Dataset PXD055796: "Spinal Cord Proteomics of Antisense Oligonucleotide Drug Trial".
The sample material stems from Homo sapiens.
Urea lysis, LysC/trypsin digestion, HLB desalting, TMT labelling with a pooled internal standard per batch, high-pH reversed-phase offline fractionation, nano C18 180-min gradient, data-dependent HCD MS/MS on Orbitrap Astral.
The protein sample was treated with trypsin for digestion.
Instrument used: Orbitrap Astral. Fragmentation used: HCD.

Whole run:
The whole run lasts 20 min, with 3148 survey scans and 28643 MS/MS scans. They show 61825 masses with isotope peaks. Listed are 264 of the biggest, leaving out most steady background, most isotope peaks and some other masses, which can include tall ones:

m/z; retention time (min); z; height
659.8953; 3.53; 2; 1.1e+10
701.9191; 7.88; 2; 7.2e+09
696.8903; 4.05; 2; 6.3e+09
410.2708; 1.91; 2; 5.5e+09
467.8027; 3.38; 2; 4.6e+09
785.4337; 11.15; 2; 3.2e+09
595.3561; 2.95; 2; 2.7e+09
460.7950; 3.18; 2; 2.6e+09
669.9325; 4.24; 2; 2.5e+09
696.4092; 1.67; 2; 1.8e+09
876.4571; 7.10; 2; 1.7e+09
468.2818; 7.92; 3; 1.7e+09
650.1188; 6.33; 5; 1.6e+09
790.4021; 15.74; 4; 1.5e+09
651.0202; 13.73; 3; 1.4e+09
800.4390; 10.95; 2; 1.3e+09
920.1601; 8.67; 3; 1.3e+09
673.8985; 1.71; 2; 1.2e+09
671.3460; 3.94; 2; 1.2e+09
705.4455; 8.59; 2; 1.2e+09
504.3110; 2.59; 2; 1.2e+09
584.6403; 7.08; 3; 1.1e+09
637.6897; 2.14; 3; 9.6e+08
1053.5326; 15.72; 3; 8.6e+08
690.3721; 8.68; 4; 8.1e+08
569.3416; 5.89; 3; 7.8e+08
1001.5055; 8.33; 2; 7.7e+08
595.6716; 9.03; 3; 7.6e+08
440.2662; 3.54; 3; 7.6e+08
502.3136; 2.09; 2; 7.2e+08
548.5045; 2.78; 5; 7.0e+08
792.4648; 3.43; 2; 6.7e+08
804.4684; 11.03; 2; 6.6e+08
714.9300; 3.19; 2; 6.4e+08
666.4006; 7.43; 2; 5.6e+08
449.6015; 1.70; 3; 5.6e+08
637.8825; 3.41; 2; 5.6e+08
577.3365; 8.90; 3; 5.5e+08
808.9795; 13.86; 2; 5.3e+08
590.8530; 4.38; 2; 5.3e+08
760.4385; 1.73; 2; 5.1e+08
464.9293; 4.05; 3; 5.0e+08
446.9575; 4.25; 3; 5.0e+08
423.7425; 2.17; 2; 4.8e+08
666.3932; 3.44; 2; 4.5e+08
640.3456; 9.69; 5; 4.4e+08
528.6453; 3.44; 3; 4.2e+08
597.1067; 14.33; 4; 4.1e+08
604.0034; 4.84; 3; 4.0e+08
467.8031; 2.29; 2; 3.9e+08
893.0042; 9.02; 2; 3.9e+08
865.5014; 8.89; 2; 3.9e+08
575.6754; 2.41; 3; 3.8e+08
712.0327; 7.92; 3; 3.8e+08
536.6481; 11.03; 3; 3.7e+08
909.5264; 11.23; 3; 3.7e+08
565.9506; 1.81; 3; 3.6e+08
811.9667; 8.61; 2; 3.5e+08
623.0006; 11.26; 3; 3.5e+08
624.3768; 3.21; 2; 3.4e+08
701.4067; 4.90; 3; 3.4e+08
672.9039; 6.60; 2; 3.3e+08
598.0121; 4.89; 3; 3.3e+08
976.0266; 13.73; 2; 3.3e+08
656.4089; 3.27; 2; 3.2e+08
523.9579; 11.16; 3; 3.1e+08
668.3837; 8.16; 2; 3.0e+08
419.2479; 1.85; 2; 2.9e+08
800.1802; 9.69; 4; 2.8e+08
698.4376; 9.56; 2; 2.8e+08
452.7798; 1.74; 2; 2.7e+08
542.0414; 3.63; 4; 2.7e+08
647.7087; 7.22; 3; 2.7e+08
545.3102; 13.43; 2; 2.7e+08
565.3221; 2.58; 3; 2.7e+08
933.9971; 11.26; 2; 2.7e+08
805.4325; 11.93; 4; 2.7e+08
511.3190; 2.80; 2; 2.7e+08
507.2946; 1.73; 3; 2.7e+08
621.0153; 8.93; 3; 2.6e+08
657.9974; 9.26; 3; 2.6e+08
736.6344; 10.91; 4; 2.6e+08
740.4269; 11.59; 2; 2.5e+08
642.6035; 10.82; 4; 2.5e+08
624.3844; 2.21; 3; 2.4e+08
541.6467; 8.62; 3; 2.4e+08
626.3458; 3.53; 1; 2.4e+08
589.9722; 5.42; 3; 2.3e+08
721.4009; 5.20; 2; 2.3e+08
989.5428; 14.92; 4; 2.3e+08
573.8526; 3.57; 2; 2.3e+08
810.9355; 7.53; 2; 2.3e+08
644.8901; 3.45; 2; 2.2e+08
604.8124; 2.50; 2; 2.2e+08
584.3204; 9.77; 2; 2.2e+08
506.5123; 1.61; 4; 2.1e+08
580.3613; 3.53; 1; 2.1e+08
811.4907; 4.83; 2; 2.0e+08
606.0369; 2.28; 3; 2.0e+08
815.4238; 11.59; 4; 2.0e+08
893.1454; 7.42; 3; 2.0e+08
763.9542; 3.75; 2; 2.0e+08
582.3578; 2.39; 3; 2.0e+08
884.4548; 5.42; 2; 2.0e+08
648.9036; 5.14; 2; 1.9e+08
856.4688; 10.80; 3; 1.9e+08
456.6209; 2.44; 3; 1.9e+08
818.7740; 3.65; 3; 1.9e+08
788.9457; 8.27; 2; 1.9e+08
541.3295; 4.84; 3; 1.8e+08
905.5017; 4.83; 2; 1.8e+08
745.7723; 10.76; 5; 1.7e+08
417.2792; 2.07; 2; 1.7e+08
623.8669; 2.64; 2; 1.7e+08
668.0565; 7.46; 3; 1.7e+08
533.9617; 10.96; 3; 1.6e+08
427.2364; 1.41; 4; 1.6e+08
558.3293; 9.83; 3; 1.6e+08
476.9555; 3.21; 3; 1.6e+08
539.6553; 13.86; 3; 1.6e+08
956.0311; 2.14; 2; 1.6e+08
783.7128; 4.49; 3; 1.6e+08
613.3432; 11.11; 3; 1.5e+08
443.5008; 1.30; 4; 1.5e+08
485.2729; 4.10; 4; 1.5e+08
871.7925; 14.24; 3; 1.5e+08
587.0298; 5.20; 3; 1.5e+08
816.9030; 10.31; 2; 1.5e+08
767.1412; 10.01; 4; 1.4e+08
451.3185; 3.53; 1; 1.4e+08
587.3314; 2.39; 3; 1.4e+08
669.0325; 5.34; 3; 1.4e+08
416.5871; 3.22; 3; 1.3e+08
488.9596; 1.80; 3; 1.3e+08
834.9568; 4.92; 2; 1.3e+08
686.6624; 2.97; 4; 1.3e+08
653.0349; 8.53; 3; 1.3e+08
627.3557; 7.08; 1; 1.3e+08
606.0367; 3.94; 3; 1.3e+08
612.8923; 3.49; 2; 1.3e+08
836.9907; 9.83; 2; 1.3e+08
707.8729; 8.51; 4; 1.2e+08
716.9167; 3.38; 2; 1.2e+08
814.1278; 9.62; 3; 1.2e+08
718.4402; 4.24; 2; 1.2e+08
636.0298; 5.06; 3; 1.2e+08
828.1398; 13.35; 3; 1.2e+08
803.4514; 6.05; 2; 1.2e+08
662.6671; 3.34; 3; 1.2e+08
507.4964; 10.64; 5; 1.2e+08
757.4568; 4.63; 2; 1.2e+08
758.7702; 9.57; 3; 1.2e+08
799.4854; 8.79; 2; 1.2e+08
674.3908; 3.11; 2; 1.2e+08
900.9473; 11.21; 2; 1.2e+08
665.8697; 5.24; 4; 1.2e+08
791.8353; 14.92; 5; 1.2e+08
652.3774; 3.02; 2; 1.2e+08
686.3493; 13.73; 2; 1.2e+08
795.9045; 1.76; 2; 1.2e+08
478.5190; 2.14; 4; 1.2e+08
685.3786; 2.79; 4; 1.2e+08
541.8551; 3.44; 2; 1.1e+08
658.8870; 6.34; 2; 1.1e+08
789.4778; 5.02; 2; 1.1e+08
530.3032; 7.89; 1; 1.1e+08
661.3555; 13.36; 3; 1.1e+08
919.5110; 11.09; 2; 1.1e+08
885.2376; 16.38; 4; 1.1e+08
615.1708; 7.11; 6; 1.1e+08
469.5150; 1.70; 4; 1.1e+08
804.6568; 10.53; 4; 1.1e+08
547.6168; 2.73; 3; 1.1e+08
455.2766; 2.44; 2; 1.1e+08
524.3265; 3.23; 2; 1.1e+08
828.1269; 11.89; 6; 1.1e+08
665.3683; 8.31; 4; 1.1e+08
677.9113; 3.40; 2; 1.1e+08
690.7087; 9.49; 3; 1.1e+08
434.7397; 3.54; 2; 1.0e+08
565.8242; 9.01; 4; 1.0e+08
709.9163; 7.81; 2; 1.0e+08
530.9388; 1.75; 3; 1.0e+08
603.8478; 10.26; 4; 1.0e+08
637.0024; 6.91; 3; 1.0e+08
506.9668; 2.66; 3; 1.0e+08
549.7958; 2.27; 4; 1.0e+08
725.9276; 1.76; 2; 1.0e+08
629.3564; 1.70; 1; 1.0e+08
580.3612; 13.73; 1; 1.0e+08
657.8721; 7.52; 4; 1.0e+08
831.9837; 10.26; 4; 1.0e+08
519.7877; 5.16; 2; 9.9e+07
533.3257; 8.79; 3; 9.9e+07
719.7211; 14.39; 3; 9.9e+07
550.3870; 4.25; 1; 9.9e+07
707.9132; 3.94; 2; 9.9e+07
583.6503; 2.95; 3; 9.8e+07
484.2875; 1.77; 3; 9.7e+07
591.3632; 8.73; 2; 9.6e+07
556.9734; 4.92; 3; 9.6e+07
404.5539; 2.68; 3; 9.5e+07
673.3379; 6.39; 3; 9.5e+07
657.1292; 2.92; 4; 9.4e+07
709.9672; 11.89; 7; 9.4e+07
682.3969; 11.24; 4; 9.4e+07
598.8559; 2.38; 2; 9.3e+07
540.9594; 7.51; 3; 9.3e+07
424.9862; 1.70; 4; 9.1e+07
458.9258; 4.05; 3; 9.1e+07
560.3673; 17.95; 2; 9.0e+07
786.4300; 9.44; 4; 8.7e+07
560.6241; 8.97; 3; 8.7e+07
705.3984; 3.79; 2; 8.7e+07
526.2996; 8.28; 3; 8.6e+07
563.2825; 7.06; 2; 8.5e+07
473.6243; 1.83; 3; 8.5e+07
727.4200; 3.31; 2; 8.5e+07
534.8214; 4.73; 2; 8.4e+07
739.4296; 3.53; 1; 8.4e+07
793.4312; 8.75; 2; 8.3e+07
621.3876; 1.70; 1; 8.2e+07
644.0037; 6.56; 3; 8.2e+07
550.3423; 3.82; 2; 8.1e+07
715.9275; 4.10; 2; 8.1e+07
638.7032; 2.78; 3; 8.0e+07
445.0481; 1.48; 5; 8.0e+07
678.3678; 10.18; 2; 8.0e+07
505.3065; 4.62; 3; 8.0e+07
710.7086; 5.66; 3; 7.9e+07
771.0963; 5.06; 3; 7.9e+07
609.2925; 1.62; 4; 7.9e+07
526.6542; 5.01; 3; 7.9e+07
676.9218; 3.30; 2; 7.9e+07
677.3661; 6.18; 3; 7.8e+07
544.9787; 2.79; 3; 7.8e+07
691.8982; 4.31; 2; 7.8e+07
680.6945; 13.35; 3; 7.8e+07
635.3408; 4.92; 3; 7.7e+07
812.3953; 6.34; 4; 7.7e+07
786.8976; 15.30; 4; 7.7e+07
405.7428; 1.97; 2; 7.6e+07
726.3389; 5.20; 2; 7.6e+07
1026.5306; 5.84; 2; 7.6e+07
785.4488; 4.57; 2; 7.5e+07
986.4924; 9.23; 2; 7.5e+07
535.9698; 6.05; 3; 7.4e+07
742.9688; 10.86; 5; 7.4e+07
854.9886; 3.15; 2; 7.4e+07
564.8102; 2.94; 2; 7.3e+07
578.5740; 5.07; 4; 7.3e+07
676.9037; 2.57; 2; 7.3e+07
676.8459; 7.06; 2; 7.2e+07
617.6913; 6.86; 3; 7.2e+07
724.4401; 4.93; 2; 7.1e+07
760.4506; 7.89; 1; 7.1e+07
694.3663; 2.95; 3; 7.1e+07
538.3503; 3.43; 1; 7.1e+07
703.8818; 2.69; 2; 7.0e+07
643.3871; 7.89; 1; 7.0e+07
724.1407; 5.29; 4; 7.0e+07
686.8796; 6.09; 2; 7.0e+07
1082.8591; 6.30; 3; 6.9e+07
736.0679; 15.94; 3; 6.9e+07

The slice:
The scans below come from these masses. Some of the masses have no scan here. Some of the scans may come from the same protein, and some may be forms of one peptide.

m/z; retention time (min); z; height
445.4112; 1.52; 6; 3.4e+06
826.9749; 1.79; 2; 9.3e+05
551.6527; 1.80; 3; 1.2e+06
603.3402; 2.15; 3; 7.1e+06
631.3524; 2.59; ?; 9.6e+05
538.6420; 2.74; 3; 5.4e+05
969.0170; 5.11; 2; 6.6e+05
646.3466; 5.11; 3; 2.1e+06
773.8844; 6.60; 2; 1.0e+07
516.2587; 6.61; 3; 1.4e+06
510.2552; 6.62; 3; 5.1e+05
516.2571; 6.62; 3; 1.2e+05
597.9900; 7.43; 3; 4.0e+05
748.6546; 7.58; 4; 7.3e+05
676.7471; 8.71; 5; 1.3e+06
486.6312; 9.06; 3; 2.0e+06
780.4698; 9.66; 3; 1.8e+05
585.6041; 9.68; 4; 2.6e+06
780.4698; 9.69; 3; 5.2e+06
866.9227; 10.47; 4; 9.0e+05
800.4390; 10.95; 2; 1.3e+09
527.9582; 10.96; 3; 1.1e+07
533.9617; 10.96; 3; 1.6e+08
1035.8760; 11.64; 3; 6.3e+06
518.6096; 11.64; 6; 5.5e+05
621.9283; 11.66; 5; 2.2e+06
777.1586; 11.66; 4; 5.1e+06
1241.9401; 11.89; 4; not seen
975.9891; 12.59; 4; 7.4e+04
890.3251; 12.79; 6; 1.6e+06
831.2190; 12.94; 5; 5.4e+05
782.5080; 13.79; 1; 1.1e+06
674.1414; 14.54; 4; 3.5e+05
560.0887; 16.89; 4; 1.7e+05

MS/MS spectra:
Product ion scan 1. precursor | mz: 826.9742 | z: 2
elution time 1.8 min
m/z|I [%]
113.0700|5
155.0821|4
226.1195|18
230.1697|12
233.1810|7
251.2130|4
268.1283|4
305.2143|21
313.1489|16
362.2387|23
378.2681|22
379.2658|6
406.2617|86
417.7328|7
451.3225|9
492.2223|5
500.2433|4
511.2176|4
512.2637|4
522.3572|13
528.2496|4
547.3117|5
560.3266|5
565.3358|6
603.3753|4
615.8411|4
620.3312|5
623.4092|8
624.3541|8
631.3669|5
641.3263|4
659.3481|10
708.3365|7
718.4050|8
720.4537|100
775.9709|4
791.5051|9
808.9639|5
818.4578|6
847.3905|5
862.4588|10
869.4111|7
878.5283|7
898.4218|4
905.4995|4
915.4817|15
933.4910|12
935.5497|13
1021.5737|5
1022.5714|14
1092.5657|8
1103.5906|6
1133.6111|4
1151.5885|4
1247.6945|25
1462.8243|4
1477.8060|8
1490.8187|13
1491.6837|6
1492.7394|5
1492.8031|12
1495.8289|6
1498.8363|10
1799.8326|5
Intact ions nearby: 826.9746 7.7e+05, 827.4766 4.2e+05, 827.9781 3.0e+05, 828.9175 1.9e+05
Ranking:
1. [+304.2071]-TPQSGSAPTAK[+304.2071]	high
Peaks accounted for:
y4: 720.4537
b1: 406.2617
y10: 1247.6945
a1: 378.2681
intact tag: 305.2143
internal-PQ: 226.1195
internal-PQS: 313.1489
b7-H2O: 915.4817
y8: 1022.5714
y2: 522.3572
y7: 935.5497
b7: 933.4910
b6: 862.4588
y1: 451.3225
y5: 791.5051
b4: 718.4050
y3: 623.4092
y10²⁺: 624.3541
y6: 878.5283
precursor-NH3²⁺: 818.4578
b3: 631.3669
a3: 603.3753
a7: 905.4995
y9-NH3: 1133.6111
y10-NH3²⁺: 615.8411

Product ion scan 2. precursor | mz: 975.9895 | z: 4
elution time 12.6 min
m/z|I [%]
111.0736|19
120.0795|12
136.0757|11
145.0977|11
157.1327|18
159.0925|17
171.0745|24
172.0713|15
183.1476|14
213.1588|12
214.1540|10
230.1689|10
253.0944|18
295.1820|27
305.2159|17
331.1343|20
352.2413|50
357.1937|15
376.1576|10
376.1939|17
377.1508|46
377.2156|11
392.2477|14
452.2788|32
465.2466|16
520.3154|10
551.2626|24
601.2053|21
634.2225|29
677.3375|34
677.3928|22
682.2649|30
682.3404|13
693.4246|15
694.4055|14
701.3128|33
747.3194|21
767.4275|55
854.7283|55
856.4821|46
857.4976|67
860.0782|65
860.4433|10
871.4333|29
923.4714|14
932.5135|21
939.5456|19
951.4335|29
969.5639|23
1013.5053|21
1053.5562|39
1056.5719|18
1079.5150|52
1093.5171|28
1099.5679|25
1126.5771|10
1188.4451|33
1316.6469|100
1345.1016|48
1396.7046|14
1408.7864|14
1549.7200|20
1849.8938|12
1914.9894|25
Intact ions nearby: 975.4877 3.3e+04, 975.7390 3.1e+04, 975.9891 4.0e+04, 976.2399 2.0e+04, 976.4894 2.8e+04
Ranking:
1. [+304.2071]-FLEPFDIDDHQQVHC[+57.0215]PYDQLQIYANGK[+304.2071] isolated at M+2	fairly high
Peaks accounted for:
b19²⁺: 1345.1016
y5: 856.4821
b6: 1053.5562
b1: 452.2788
b15²⁺: 1093.5171
y6: 969.5639
b14²⁺: 1013.5053
intact tag: 305.2159
y4: 693.4246
b3: 694.4055
b9: 1396.7046
immonium F: 120.0795
immonium Y: 136.0757

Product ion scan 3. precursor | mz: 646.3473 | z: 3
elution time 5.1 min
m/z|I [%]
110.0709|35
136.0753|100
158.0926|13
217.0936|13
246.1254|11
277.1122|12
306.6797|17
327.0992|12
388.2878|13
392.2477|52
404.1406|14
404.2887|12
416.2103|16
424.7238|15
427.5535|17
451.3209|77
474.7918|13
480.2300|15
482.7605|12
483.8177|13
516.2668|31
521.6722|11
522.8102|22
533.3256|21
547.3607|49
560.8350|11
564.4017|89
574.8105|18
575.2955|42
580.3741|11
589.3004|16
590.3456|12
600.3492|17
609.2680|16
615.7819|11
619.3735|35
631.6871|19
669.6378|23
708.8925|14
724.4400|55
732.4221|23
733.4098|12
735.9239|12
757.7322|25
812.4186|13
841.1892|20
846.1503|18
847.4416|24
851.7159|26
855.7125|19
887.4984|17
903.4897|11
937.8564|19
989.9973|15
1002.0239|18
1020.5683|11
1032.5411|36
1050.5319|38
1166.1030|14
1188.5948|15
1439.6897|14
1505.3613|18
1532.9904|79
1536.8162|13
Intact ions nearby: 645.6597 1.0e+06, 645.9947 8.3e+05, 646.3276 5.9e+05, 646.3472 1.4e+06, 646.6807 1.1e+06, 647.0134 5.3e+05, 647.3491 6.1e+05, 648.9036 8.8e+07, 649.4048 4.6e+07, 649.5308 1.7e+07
Ranking:
1. [+304.2071]-SINNDTTYC[+57.0215]IK[+304.2071]	high
Peaks accounted for:
immonium Y: 136.0753
y2: 564.4017
y1: 451.3209
y3: 724.4400
b1: 392.2477
b7: 1050.5319
b7-H2O: 1032.5411
b3: 619.3735
y4: 887.4984
b4: 733.4098

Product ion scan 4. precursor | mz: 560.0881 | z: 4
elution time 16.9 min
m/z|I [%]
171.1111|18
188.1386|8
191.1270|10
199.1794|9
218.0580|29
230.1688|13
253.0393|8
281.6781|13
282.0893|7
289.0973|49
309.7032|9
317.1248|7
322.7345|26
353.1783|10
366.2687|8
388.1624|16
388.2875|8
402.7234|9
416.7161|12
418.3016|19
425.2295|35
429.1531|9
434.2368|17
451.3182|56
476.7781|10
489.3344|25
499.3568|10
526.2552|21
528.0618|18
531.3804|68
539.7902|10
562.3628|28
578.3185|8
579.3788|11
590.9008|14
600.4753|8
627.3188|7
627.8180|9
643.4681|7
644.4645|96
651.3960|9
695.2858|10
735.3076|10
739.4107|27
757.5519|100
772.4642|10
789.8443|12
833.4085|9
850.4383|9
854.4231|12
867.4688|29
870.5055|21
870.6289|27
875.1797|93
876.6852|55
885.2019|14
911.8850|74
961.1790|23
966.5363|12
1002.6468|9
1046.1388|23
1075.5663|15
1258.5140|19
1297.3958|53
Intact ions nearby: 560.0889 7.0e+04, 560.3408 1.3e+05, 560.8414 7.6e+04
Ranking:
1. [+304.2071]-LLLLLLGC[+57.0215]AVQC[+57.0215]QK[+304.2071]	high
Peaks accounted for:
b4: 757.5519
b3: 644.4645
b2: 531.3804
y1: 451.3182
internal-GC[+57.0215]A: 289.0973
y4: 867.4688
b5: 870.6289
y3: 739.4107
b1: 418.3016
y4²⁺: 434.2368
internal-VQC[+57.0215]: 388.1624
y2-NH3²⁺: 281.6781
y5: 966.5363
y2: 579.3788
y4-NH3: 850.4383
y8²⁺: 627.8180

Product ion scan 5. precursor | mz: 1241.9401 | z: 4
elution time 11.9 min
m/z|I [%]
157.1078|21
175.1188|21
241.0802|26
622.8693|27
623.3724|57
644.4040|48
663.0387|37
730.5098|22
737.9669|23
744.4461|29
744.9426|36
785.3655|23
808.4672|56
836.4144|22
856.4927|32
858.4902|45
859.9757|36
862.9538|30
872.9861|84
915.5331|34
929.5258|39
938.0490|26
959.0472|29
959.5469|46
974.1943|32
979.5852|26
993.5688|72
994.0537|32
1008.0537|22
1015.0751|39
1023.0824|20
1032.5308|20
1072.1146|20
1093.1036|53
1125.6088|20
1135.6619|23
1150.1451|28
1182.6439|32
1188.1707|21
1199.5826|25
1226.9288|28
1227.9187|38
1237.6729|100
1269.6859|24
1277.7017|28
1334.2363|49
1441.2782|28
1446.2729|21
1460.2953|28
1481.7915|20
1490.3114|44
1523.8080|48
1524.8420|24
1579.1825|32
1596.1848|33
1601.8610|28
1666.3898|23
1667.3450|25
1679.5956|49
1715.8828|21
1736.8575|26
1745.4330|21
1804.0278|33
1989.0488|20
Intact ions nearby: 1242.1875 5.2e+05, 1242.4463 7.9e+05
Ranking:
1. [+304.2071]-K[+304.2071]LHEEEIQELQAQIQEQHVQIDVDVSK[+304.2071]PDLTAALR isolated at M+1	high
Peaks accounted for:
b9²⁺: 872.9861
b11²⁺: 993.5688
b5²⁺: 623.3724
b8²⁺: 808.4672
b13²⁺: 1093.1036
y6: 644.4040
y15²⁺ isotope: 959.5469
b10²⁺: 929.5258
b7²⁺ isotope: 744.9426
y14: 1804.0278
y8: 856.4927
y15²⁺: 959.0472
b7²⁺: 744.4461
y26-NH3²⁺: 1601.8610
b19²⁺: 1460.2953
y20²⁺: 1269.6859
y27-NH3²⁺: 1666.3898
b24²⁺: 1745.4330
y1-H2O: 157.1078
y1: 175.1188
b23³⁺: 1125.6088
y32²⁺: 1989.0488
y16²⁺: 1023.0824

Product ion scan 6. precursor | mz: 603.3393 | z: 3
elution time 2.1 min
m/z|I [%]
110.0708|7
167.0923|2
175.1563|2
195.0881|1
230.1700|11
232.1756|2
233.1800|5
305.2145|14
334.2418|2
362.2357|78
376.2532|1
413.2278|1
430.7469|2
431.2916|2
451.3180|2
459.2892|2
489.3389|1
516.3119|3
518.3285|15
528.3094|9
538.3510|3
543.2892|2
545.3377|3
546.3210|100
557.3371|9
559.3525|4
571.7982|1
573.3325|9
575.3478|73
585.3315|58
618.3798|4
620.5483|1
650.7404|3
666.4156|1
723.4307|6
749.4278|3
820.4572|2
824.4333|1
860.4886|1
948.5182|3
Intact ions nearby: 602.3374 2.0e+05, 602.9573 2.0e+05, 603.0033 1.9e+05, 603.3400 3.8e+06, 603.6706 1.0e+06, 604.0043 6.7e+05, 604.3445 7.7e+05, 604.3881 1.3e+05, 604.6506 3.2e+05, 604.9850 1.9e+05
Ranking:
1. [+304.2071]-AIEMAQHGQSK[+304.2071]	fairly high
Peaks accounted for:
intact tag: 305.2145
immonium H: 110.0708
y4: 723.4307
b3: 618.3798
y2: 538.3510
b4: 749.4278
b6: 948.5182
y1: 451.3180
b5: 820.4572
y5²⁺: 430.7469
b7²⁺: 543.2892
b1: 376.2532
b8²⁺: 571.7982
b2: 489.3389
y5: 860.4886
y3: 666.4156

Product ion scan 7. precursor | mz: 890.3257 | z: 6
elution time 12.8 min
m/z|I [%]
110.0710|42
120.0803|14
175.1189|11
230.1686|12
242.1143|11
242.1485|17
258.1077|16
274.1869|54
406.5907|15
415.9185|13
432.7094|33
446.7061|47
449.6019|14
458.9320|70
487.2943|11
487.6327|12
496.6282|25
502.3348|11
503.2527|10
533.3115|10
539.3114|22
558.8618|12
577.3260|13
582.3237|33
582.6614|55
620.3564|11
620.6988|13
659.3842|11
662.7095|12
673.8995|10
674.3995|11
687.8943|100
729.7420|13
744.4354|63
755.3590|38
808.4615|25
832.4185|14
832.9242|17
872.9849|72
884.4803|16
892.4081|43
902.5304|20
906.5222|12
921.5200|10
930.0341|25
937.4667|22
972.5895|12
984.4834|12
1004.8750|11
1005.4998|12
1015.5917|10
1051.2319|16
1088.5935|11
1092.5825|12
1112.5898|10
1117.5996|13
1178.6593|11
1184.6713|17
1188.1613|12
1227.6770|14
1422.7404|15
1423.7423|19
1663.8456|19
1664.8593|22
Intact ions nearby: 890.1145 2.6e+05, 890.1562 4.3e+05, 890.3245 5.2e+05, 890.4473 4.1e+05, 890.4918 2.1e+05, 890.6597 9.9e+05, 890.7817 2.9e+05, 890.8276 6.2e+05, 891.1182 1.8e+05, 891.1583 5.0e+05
Ranking:
1. [+304.2071]-K[+304.2071]LHEEEIQELQAQIQEQHVQIDVDVSK[+304.2071]PDLTAALRDVR isolated at M+3	low
2. [+304.2071]-K[+304.2071]LHEEEIQELQAQIQ[+0.9840]EQHVQIDVDVSK[+304.2071]PDLTAALRDVR isolated at M+2	very low
3. [+304.2071]-K[+304.2071]LHEEEIQELQAQ[+0.9840]IQEQHVQIDVDVSK[+304.2071]PDLTAALRDVR isolated at M+2	very low
4. [+304.2071]-K[+304.2071]LHEEEIQELQAQIQEQHVQ[+0.9840]IDVDVSK[+304.2071]PDLTAALRDVR isolated at M+2	very low
A deamidated peptide is hard to tell from a heavier isotope of the unmodified one.
Peaks accounted for (top candidate):
b6²⁺: 687.8943
b9²⁺: 872.9849
b6³⁺: 458.9320
b7²⁺: 744.4354
b9³⁺ isotope: 582.6614
y2: 274.1869
immonium H: 110.0710
b9³⁺: 582.3237
b8²⁺: 808.4615
b7³⁺: 496.6282
b8³⁺: 539.3114
internal-IQ: 242.1485
y8-NH3: 884.4803
internal-QE: 258.1077
b5³⁺: 415.9185
b22³⁺: 1092.5825
b11³⁺: 662.7095
y1: 175.1189
y10-NH3: 1112.5898

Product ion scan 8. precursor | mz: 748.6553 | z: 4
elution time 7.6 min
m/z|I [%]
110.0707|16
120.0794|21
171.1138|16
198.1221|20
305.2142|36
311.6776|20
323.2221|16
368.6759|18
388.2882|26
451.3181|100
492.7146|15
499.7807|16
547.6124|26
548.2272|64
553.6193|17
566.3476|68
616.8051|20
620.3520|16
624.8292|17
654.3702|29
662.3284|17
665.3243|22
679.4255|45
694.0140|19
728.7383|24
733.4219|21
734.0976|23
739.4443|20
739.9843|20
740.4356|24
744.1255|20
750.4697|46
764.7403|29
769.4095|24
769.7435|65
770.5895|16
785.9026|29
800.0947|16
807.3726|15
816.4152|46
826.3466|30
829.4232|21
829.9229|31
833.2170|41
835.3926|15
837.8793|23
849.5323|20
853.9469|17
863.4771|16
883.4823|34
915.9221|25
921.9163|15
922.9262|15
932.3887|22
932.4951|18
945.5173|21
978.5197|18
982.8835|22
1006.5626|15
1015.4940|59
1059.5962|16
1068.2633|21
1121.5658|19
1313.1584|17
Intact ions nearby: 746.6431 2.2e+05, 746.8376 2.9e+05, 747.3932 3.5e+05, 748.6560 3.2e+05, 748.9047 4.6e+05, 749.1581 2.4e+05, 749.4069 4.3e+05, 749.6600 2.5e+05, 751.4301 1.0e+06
Ranking:
1. [+304.2071]-SC[+57.0215]GGC[+57.0215]GTEIK[+304.2071]N[+0.9840]GQALVALDK[+304.2071]	fairly high
Peaks accounted for:
y1: 451.3181
y2: 566.3476
b14²⁺: 1015.4940
y4: 750.4697
y3: 679.4255
intact tag: 305.2142
b10²⁺: 829.9229
b5: 826.3466
y5: 849.5323
b16²⁺: 1121.5658

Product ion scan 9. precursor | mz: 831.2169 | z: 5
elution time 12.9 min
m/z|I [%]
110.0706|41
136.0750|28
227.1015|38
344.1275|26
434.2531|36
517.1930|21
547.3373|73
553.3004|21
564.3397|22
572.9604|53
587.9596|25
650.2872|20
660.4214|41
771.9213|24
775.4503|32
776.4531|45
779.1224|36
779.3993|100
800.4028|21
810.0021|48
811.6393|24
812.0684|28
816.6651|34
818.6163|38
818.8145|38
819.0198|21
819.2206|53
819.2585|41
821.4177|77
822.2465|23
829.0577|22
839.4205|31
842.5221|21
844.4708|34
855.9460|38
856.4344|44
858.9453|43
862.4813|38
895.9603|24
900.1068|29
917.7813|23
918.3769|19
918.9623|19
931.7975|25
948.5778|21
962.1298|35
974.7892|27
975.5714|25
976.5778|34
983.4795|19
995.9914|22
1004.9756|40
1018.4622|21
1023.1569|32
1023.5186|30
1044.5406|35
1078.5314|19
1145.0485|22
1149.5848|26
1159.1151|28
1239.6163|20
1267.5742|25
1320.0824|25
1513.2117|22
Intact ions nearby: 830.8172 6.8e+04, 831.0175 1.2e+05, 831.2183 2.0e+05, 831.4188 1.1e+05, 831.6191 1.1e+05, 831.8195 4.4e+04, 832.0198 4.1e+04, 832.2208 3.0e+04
Ranking:
1. [+304.2071]-ELLDSLPM[+15.9949]DAYTHGC[+57.0215]ILHPELTVDSMIPAYATTR isolated at M+1	very low
2. [+304.2071]-ELLDSLPMDAYTHGC[+57.0215]ILHPELTVDSM[+15.9949]IPAYATTR isolated at M+1	very low
3. [+304.2071]-ELLDSLPMDAYTHGC[+57.0215]ILHP[+15.9949]ELTVDSMIPAYATTR isolated at M+1	very low
4. [+304.2071]-ELLDSLP[+15.9949]MDAYTHGC[+57.0215]ILHPELTVDSMIPAYATTR isolated at M+1	very low
Positional isomers that this scan does not fully resolve.
Peaks accounted for (top candidate):
y7: 779.3993
b2: 547.3373
b4 isotope: 776.4531
b3: 660.4214
immonium H: 110.0706
b5: 862.4813
b1: 434.2531
b5-H2O: 844.4708
b6 isotope: 976.5778
b4: 775.4503
y9: 1023.5186
immonium Y: 136.0750
b6: 975.5714

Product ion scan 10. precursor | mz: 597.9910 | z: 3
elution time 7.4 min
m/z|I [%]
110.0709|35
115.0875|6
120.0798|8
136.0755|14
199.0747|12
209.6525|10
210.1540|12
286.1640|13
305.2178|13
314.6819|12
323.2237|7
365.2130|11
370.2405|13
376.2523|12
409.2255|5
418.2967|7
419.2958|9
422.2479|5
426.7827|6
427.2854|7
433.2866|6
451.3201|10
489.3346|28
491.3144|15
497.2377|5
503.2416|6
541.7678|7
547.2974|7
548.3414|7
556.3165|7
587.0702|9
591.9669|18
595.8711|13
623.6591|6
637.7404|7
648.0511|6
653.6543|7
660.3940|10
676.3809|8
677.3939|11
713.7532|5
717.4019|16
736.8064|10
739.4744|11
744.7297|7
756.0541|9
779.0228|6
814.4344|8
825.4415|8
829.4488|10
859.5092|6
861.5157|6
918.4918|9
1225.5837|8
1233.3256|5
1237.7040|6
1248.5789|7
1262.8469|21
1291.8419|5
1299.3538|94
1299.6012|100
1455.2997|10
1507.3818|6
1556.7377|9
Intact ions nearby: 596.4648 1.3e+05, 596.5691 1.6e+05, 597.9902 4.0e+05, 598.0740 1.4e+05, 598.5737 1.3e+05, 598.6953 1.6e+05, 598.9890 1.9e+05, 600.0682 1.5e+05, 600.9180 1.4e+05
Ranking:
1. [+304.2071]-AIPC[+57.0215]QEAGLPFQR isolated at M+1	low
Peaks accounted for:
b2: 489.3346
y6: 717.4019
b1: 376.2523
immonium F: 120.0798
y4: 547.2974

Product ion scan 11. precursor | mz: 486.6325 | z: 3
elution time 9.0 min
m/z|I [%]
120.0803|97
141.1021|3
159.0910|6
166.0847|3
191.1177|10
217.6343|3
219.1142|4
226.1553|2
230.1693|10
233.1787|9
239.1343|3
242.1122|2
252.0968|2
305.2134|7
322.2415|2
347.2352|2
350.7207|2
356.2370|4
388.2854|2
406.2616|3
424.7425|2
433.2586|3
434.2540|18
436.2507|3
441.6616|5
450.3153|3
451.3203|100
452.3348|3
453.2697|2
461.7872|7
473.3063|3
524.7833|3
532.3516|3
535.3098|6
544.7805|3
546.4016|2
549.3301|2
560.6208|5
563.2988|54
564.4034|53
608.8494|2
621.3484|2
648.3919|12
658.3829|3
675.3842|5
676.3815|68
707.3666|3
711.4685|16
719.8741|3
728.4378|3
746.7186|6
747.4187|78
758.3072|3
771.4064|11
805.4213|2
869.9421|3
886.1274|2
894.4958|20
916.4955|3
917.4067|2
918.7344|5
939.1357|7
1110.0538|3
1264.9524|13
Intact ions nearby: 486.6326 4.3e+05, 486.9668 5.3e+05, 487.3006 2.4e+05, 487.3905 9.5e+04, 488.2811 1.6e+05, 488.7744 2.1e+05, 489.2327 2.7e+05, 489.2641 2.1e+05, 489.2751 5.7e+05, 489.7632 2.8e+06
Ranking:
1. [+304.2071]-EEIAFLK[+304.2071]	high
Peaks accounted for:
y1: 451.3203
immonium F: 120.0803
b4: 747.4187
b3: 676.3815
b2: 563.2988
y2: 564.4034
b5: 894.4958
b1: 434.2540
y3: 711.4685
a3: 648.3919
internal-AF-CO: 191.1177
intact tag: 305.2134
a2: 535.3098
internal-AF: 219.1142
y3²⁺: 356.2370
a1: 406.2616
b3-H2O: 658.3829

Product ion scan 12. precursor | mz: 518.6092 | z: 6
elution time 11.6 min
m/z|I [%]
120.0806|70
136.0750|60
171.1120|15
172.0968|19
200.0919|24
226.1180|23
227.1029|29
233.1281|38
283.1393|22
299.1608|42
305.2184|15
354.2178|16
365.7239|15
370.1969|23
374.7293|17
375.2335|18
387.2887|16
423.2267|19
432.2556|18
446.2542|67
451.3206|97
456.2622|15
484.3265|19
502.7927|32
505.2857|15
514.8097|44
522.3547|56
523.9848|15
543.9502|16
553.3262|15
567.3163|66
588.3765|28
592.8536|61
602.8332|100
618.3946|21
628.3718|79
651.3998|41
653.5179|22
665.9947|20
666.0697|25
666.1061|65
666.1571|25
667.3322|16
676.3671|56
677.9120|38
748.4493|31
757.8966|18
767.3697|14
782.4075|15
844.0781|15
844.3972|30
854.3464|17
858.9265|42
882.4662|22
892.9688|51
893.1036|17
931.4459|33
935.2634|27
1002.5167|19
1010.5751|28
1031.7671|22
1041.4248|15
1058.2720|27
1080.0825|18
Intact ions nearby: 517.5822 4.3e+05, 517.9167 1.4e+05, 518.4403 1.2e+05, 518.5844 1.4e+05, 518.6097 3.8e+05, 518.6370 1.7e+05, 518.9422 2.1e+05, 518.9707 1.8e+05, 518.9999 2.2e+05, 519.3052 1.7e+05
Ranking:
1. [+304.2071]-RGPFELEAFYSDPQGVPYPEAK[+304.2071] isolated at M+1	high
Peaks accounted for:
b8²⁺: 602.8332
y1: 451.3206
immonium F: 120.0806
b5²⁺: 446.2542
b7²⁺: 567.3163
immonium Y: 136.0750
b9²⁺: 676.3671
y2: 522.3547
b12²⁺: 858.9265
y3: 651.3998
b6²⁺: 502.7927
y4: 748.4493
internal-PQG: 283.1393
y4²⁺ isotope: 375.2335
b10²⁺: 757.8966
y4²⁺: 374.7293
y4-H2O²⁺: 365.7239
y5²⁺: 456.2622

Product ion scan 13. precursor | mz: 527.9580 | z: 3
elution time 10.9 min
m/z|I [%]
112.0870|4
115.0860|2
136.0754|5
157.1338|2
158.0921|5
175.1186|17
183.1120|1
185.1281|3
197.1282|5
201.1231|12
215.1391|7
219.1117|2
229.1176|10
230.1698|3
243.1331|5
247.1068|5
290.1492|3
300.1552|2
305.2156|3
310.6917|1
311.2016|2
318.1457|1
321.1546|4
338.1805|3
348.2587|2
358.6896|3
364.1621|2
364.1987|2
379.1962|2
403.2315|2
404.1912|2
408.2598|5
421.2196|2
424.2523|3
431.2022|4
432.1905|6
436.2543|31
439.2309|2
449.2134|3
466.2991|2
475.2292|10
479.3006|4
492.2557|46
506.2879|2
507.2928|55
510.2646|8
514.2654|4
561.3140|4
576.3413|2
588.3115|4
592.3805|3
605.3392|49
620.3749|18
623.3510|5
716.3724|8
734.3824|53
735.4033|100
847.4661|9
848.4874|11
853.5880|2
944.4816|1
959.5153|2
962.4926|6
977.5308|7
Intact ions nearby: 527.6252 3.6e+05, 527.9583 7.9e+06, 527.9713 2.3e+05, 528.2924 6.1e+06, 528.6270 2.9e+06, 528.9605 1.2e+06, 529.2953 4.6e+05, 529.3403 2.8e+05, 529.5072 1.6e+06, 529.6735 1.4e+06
Ranking: unassigned

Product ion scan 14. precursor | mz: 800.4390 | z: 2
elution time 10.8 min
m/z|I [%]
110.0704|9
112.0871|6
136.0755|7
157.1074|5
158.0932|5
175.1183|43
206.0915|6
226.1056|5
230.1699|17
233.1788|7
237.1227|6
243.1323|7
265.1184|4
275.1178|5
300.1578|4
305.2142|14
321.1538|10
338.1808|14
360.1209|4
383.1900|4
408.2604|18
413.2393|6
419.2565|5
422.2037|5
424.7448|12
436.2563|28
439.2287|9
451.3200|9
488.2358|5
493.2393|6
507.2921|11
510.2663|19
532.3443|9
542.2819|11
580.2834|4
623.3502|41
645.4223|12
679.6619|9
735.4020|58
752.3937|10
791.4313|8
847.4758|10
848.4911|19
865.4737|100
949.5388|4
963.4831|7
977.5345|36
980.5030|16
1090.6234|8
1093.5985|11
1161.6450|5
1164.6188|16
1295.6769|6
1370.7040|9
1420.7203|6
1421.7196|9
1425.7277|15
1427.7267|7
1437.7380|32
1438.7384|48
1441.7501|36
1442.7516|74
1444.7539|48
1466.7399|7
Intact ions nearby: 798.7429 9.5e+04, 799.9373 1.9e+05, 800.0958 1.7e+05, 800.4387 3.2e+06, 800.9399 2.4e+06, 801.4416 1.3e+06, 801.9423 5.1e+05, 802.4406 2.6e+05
Ranking:
1. [+304.2071]-MALDIEIATYR	high
Peaks accounted for:
y7: 865.4737
b4: 735.4020
y1: 175.1183
y5: 623.3502
b6: 977.5345
b1: 436.2563
b5: 848.4911
y4: 510.2663
a1: 408.2604
y8: 980.5030
y10: 1164.6188
y2: 338.1808
intact tag: 305.2142
b2: 507.2921
y9: 1093.5985
y7-H2O: 847.4758
y6: 752.3937
y2-NH3: 321.1538
y3: 439.2287
b7: 1090.6234
precursor-H2O²⁺: 791.4313
immonium Y: 136.0755
internal-IE: 243.1323
y8-NH3: 963.4831
immonium R-NH3: 112.0871
internal-TY-CO: 237.1227
y4-NH3: 493.2393
internal-ALDI: 413.2393
y1-NH3: 158.0932
b8: 1161.6450
y1-H2O: 157.1074
y3-NH3: 422.2037
a6: 949.5388
internal-TY: 265.1184

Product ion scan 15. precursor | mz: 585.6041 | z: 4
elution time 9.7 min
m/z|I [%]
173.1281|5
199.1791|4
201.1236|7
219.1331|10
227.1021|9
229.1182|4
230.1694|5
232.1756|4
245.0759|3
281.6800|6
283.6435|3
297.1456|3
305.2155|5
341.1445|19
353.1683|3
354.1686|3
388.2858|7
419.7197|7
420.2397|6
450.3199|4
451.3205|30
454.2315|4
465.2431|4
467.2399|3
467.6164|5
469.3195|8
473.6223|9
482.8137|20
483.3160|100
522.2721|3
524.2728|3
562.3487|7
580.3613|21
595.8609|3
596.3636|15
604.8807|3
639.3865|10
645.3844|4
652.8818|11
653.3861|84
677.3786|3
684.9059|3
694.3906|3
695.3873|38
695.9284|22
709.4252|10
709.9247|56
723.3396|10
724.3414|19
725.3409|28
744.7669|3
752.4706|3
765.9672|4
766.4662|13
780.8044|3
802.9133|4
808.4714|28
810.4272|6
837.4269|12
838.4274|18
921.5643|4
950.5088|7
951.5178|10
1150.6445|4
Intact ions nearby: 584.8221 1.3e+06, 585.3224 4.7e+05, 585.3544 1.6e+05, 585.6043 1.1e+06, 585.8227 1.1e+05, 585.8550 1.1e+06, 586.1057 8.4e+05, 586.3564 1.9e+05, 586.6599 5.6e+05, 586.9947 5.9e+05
Ranking:
1. [+304.2071]-DLK[+304.2071]PENLLLDEK[+304.2071]	high
Peaks accounted for:
b3²⁺: 483.3160
b6²⁺: 653.3861
b7²⁺: 709.9247
y3: 695.3873
y1: 451.3205
y4: 808.4714
y2: 580.3613
internal-PEN: 341.1445
b5²⁺: 596.3636
b8²⁺: 766.4662
internal-PE: 227.1021
internal-LD-CO: 201.1236
y2-H2O: 562.3487
y2-H2O²⁺: 281.6800
b1: 420.2397
intact tag: 305.2155
internal-LD: 229.1182
internal-PENL: 454.2315
y3-H2O: 677.3786
internal-DE: 245.0759

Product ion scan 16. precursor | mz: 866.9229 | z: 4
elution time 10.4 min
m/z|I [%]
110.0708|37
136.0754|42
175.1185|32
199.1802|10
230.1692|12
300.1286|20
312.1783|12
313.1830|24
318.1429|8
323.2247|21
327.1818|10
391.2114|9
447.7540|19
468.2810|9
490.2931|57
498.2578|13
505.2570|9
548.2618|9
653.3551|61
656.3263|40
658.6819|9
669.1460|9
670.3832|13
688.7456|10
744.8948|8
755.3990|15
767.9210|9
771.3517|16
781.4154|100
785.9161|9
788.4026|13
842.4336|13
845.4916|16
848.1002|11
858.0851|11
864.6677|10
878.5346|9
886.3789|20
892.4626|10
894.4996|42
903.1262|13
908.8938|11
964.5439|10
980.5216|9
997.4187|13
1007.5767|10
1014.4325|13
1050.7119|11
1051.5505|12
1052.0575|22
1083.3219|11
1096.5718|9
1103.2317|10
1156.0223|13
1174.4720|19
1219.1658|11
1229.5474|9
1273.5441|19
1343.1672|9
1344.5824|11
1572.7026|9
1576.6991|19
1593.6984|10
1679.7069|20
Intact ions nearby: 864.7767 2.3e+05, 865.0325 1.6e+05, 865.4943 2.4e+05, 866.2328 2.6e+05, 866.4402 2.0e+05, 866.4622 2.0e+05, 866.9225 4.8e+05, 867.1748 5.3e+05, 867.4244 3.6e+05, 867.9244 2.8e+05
Ranking:
1. [+304.2071]-QGYQLIEGNQVLHSFTAVC[+57.0215]QDDGTWHR isolated at M+1	medium
2. [+304.2071]-QGYQLIEGN[+0.9840]QVLHSFTAVC[+57.0215]QDDGTWHR	very low
A deamidated peptide is hard to tell from a heavier isotope of the unmodified one.
Peaks accounted for (top candidate):
b4: 781.4154
b3: 653.3551
b2: 490.2931
b5: 894.4996
immonium Y: 136.0754
y5: 656.3263
immonium H: 110.0708
y1: 175.1185
b16-NH3²⁺: 1052.0575
internal-GNQ: 300.1286
y14: 1679.7069
y7: 886.3789
y9: 1174.4720
y10: 1273.5441
y6: 771.3517
y8-NH3: 997.4187
y3: 498.2578
y20-NH3²⁺: 1156.0223
y8: 1014.4325
y2: 312.1783
b16-H2O²⁺: 1051.5505
y15²⁺: 908.8938
y11: 1344.5824
b6: 1007.5767

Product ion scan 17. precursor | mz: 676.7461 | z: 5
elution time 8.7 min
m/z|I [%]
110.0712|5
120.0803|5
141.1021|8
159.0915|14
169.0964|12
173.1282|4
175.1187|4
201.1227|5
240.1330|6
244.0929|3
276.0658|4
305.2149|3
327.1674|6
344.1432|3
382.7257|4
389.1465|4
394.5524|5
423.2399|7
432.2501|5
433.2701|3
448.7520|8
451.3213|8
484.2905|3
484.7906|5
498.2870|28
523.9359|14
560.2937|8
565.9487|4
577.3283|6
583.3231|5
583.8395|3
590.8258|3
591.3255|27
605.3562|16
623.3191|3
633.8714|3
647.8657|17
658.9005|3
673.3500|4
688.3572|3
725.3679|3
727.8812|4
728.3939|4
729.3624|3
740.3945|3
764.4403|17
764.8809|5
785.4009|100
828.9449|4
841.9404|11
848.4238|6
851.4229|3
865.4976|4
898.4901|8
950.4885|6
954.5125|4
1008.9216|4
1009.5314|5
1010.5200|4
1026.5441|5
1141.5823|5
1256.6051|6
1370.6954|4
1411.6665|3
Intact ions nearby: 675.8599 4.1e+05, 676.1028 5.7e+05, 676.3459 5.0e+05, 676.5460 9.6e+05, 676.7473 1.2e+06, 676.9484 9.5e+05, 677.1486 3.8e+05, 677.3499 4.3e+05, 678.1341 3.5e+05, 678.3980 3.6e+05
Ranking:
1. [+304.2071]-NRPSHVWLC[+57.0215]DLPAASLN[+0.9840]DQLPQHTFR isolated at M+2	fairly high
Peaks accounted for:
y6: 785.4009
b6²⁺: 498.2870
b7²⁺: 591.3255
b8²⁺: 647.8657
b10³⁺: 523.9359
immonium W: 159.0915
internal-PA: 169.0964
b11²⁺: 841.9404
b5²⁺: 448.7520
y7: 898.4901
internal-PA-CO: 141.1021
y4: 560.2937
y3: 423.2399
internal-PAA: 240.1330
y15²⁺: 848.4238
y10: 1256.6051
internal-PAAS: 327.1674
b7³⁺: 394.5524
immonium H: 110.0712
internal-SL: 201.1227
y8: 1026.5441
y8-NH3: 1009.5314
immonium F: 120.0803
y9: 1141.5823
b8³⁺: 432.2501
y1: 175.1187
internal-SL-CO: 173.1282
y15³⁺: 565.9487
internal-C[+57.0215]D: 276.0658
b9²⁺: 727.8812
internal-LC[+57.0215]D: 389.1465
intact tag: 305.2149
internal-LN[+0.9840]D: 344.1432
internal-DQ: 244.0929
y5: 688.3572

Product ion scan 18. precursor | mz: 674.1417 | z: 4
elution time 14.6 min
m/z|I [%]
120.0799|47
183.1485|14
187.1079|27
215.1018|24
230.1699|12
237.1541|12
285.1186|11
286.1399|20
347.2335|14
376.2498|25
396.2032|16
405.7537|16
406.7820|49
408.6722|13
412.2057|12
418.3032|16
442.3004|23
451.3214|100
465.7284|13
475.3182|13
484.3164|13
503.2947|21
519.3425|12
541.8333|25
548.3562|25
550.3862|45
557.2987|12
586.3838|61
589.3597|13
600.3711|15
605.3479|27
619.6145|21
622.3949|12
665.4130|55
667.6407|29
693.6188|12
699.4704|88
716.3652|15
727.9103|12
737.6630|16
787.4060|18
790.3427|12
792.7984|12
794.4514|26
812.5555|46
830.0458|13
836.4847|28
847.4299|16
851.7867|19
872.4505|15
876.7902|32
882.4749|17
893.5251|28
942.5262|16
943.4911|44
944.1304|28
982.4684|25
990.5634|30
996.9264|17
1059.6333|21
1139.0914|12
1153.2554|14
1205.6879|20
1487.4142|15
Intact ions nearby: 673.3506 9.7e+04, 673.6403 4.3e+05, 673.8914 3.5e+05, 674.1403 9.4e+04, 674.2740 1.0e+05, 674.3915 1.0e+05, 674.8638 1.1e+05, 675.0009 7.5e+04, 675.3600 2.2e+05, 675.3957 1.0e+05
Ranking:
1. [+304.2071]-APILIATDVASRGLDVEDVK[+304.2071] isolated at M+3	fairly high
Peaks accounted for:
y1: 451.3214
b4: 699.4704
b3: 586.3838
y3: 665.4130
b5: 812.5555
y2: 550.3862
y5: 893.5251
y4: 794.4514
b1: 376.2498
internal-DVA: 286.1399

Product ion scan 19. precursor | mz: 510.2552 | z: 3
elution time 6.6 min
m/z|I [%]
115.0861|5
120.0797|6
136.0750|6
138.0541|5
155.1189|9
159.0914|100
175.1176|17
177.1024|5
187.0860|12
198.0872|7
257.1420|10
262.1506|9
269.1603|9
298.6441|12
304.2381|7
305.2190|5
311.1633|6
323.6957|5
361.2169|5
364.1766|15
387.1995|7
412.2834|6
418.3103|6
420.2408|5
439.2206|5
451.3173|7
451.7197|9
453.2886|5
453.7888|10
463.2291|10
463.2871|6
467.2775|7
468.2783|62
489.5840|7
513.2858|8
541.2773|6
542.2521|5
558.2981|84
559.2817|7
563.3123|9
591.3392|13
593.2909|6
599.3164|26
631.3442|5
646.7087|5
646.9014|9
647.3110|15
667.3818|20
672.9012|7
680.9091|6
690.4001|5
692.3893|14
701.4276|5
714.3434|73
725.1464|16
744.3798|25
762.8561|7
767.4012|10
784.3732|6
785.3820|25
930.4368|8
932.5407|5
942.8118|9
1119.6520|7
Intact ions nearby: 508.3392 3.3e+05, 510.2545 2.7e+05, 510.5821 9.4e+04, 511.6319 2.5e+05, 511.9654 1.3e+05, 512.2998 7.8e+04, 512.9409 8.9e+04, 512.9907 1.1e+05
Ranking:
1. [+304.2071]-YMDAWNT[-18.0106]VSR	fairly high
Peaks accounted for:
immonium W: 159.0914
y5: 558.2981
b3: 714.3434
b1: 468.2783
b2: 599.3164
b4: 785.3820
y6: 744.3798
y1: 175.1176
y6-NH3²⁺: 364.1766
y2: 262.1506
y8: 930.4368
internal-NT[-18.0106]: 198.0872
immonium Y: 136.0750
y5-NH3: 541.2773
y3: 361.2169

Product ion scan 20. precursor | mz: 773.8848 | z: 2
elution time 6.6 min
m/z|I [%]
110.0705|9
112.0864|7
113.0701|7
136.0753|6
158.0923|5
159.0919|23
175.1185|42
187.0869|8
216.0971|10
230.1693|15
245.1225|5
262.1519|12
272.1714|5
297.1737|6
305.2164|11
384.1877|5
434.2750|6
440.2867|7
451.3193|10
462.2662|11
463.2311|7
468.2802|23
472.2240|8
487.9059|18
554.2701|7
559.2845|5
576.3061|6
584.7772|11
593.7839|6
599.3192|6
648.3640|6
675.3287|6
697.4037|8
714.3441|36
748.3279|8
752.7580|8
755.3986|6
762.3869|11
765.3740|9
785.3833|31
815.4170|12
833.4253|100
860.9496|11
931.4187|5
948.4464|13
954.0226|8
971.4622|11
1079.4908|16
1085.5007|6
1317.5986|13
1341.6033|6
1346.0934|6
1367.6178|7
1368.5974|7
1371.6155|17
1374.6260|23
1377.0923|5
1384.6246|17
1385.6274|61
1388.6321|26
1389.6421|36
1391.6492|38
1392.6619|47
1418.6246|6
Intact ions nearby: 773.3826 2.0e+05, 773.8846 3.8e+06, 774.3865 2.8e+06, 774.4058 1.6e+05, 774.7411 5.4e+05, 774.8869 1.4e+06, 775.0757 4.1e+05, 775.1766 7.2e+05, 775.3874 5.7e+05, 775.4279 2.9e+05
Compared with scan 19, the neutral mass is about 18.01 Da heavier. The peaks in common include that scan's b1, b2, b3, b4, y1 and y2. Moved by the same mass: that scan's y5 to 576.3061, y6 to 762.3869, y8 to 948.4464.
Ranking:
1. [+304.2071]-YMDAWNTVSR	high
Peaks accounted for:
y7: 833.4253
y1: 175.1185
b3: 714.3441
b4: 785.3833
b1: 468.2802
immonium W: 159.0919
y9: 1079.4908
y8: 948.4464
y7-H2O: 815.4170
y2: 262.1519
y4: 462.2662
b5: 971.4622
y6: 762.3869
intact tag: 305.2164
internal-NT: 216.0971
precursor-NH3²⁺: 765.3740
immonium R-NH3: 112.0864
a1: 440.2867
immonium Y: 136.0753
b2: 599.3192
b6: 1085.5007
y5: 576.3061
y1-NH3: 158.0923
y8-NH3: 931.4187
y5-NH3: 559.2845
y2-NH3: 245.1225

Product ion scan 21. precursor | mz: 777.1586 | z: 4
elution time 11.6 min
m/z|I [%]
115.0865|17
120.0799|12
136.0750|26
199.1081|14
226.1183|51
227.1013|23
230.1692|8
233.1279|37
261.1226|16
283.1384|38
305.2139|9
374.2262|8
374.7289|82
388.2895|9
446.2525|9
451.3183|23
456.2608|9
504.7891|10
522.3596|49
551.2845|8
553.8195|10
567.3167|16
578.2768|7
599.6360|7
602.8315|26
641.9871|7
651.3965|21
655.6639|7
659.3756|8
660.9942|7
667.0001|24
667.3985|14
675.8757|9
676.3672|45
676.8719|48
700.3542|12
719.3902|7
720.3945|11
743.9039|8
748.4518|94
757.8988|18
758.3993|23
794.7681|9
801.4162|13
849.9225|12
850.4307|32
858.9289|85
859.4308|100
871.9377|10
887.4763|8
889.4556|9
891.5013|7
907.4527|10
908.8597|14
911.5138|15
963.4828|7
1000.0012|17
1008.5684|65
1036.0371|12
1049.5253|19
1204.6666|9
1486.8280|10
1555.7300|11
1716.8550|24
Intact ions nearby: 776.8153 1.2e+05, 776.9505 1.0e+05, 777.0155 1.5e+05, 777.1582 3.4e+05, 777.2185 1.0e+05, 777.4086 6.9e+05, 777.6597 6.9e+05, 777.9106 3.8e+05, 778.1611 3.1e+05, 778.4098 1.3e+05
Ranking:
1. [+304.2071]-RGPFELEAFYSDPQGVPYPEAK[+304.2071]	high
Peaks accounted for:
b12²⁺ isotope: 859.4308
y4: 748.4518
b12²⁺: 858.9289
y4²⁺: 374.7289
y6: 1008.5684
internal-PQ: 226.1183
y2: 522.3596
b9²⁺ isotope: 676.8719
b9²⁺: 676.3672
internal-PQG: 283.1384
internal-PY-CO: 233.1279
b8²⁺: 602.8315
immonium Y: 136.0750
b12: 1716.8550
internal-PE: 227.1013
b10²⁺ isotope: 758.3993
y1: 451.3183
y3: 651.3965
b16²⁺: 1049.5253
b10²⁺: 757.8988
b15²⁺: 1000.0012
b7²⁺: 567.3167
internal-PY: 261.1226
y5: 911.5138
internal-PE-CO: 199.1081
b11²⁺: 801.4162
immonium F: 120.0799
b12-H2O²⁺: 849.9225
b13²⁺: 907.4527
y6²⁺: 504.7891
intact tag: 305.2139
b8: 1204.6666
b5²⁺: 446.2525
y5²⁺: 456.2608
y11-H2O²⁺: 743.9039
b5: 891.5013

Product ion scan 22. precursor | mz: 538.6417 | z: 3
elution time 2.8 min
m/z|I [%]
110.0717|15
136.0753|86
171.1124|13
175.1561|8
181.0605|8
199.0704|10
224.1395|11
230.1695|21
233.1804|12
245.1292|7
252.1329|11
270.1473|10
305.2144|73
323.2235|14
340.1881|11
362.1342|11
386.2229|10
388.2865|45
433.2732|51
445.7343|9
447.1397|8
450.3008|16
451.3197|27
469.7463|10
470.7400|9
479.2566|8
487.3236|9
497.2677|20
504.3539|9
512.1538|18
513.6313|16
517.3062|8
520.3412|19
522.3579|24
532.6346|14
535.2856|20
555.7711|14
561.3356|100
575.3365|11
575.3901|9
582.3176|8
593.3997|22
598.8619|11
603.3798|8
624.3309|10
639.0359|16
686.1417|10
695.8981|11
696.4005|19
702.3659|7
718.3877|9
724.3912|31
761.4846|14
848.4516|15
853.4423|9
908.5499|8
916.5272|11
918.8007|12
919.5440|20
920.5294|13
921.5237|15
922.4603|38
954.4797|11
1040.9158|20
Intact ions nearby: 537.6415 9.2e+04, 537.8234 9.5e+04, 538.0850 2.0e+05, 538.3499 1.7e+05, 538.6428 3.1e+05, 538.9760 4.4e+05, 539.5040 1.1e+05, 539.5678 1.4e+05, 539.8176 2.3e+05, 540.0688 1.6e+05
Ranking:
1. [+304.2071]-QQYES[-18.0106]VAAK[+304.2071]	fairly high
Peaks accounted for:
b2: 561.3356
immonium Y: 136.0753
intact tag: 305.2144
b1: 433.2732
b5: 922.4603
b3: 724.3912
y1: 451.3197
y2: 522.3579
y3: 593.3997
a3: 696.4005
y5: 761.4846
precursor-H2O³⁺: 532.6346
internal-YES[-18.0106]: 362.1342
b4: 853.4423
y8-H2O²⁺: 582.3176

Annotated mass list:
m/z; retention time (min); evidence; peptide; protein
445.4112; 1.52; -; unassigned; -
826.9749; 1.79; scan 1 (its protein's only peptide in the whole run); [+304.2071]-TPQSGSAPTAK[+304.2071]; CC2D1A (rests on one peptide)
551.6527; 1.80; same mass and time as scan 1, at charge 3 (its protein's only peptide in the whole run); [+304.2071]-TPQSGSAPTAK[+304.2071]; CC2D1A (rests on one peptide)
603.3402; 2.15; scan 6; [+304.2071]-AIEMAQHGQSK[+304.2071]; a variant or close relative of BRSK1
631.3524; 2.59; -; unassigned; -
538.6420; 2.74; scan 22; [+304.2071]-QQYES[-18.0106]VAAK[+304.2071]; VIM
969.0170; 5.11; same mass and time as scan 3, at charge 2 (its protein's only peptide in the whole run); [+304.2071]-SINNDTTYC[+57.0215]IK[+304.2071]; LACTB2 (rests on one peptide)
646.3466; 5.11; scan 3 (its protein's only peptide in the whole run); [+304.2071]-SINNDTTYC[+57.0215]IK[+304.2071]; LACTB2 (rests on one peptide)
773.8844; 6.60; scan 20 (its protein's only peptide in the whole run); [+304.2071]-YMDAWNTVSR; TIMM13 (rests on one peptide)
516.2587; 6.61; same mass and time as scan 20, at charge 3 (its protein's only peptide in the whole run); [+304.2071]-YMDAWNTVSR; TIMM13 (rests on one peptide)
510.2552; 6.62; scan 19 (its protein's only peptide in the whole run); [+304.2071]-YMDAWNT[-18.0106]VSR; TIMM13 (rests on one peptide)
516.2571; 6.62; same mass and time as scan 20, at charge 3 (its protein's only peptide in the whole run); [+304.2071]-YMDAWNTVSR; TIMM13 (rests on one peptide)
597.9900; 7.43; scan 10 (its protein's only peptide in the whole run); [+304.2071]-AIPC[+57.0215]QEAGLPFQR isolated at M+1 (uncertain); MPP3, if the peptide is right (rests on one peptide)
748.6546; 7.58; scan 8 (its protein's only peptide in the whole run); [+304.2071]-SC[+57.0215]GGC[+57.0215]GTEIK[+304.2071]N[+0.9840]GQALVALDK[+304.2071]; ABLIM2 (rests on one peptide)
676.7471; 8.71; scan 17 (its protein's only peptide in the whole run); [+304.2071]-NRPSHVWLC[+57.0215]DLPAASLN[+0.9840]DQLPQHTFR isolated at M+2; RABGGTA (rests on one peptide)
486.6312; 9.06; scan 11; [+304.2071]-EEIAFLK[+304.2071]; VIM (or a close relative)
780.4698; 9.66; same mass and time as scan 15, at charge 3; [+304.2071]-DLK[+304.2071]PENLLLDEK[+304.2071]; BRSK1 (or a close relative)
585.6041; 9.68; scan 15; [+304.2071]-DLK[+304.2071]PENLLLDEK[+304.2071]; BRSK1 (or a close relative)
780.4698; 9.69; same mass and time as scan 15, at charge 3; [+304.2071]-DLK[+304.2071]PENLLLDEK[+304.2071]; BRSK1 (or a close relative)
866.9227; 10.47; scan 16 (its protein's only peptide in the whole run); [+304.2071]-QGYQLIEGNQVLHSFTAVC[+57.0215]QDDGTWHR isolated at M+1 (uncertain); C1R (rests on one peptide)
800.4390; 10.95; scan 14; [+304.2071]-MALDIEIATYR; VIM (or a close relative)
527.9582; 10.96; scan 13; unassigned; -
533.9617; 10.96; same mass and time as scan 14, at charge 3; [+304.2071]-MALDIEIATYR; VIM (or a close relative)
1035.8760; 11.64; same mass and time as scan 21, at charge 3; [+304.2071]-RGPFELEAFYSDPQGVPYPEAK[+304.2071]; HSPH1
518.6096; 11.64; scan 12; [+304.2071]-RGPFELEAFYSDPQGVPYPEAK[+304.2071] isolated at M+1; HSPH1
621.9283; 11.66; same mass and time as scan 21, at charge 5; [+304.2071]-RGPFELEAFYSDPQGVPYPEAK[+304.2071]; HSPH1
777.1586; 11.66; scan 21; [+304.2071]-RGPFELEAFYSDPQGVPYPEAK[+304.2071]; HSPH1
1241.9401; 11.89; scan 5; [+304.2071]-K[+304.2071]LHEEEIQELQAQIQEQHVQIDVDVSK[+304.2071]PDLTAALR isolated at M+1; VIM
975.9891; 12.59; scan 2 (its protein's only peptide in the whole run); [+304.2071]-FLEPFDIDDHQQVHC[+57.0215]PYDQLQIYANGK[+304.2071] isolated at M+2; C1R (rests on one peptide)
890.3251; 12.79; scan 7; [+304.2071]-K[+304.2071]LHEEEIQELQAQIQEQHVQIDVDVSK[+304.2071]PDLTAALRDVR isolated at M+3 (uncertain); VIM, if the peptide is right
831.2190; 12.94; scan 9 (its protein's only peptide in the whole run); [+304.2071]-ELLDSLPM[+15.9949]DAYTHGC[+57.0215]ILHPELTVDSMIPAYATTR isolated at M+1 (only a guess); GDAP1, if the peptide is right (rests on one peptide)
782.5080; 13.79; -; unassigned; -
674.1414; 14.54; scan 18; [+304.2071]-APILIATDVASRGLDVEDVK[+304.2071] isolated at M+3; DDX5 (or a close relative)
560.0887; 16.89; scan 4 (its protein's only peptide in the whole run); [+304.2071]-LLLLLLGC[+57.0215]AVQC[+57.0215]QK[+304.2071]; CCDC88A (rests on one peptide)

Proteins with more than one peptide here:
- Scans 2 and 16: 2 peptides of Complement C1r subcomponent (C1R, P00736). These scans cover residues 236-262 and 340-366 of its 705 residues.
- Scans 5, 11, 14 and 22: 4 peptides of Vimentin (VIM, P08670). These scans cover residues 229-270, 274-282 and 391-401 of its 466 residues. 2 of the peptides could also come from a close relative. Scan 7 may belong here too.
- Scans 6 and 15: 2 peptides of Serine/threonine-protein kinase BRSK1 (BRSK1, Q8TDC3) or of its close relatives.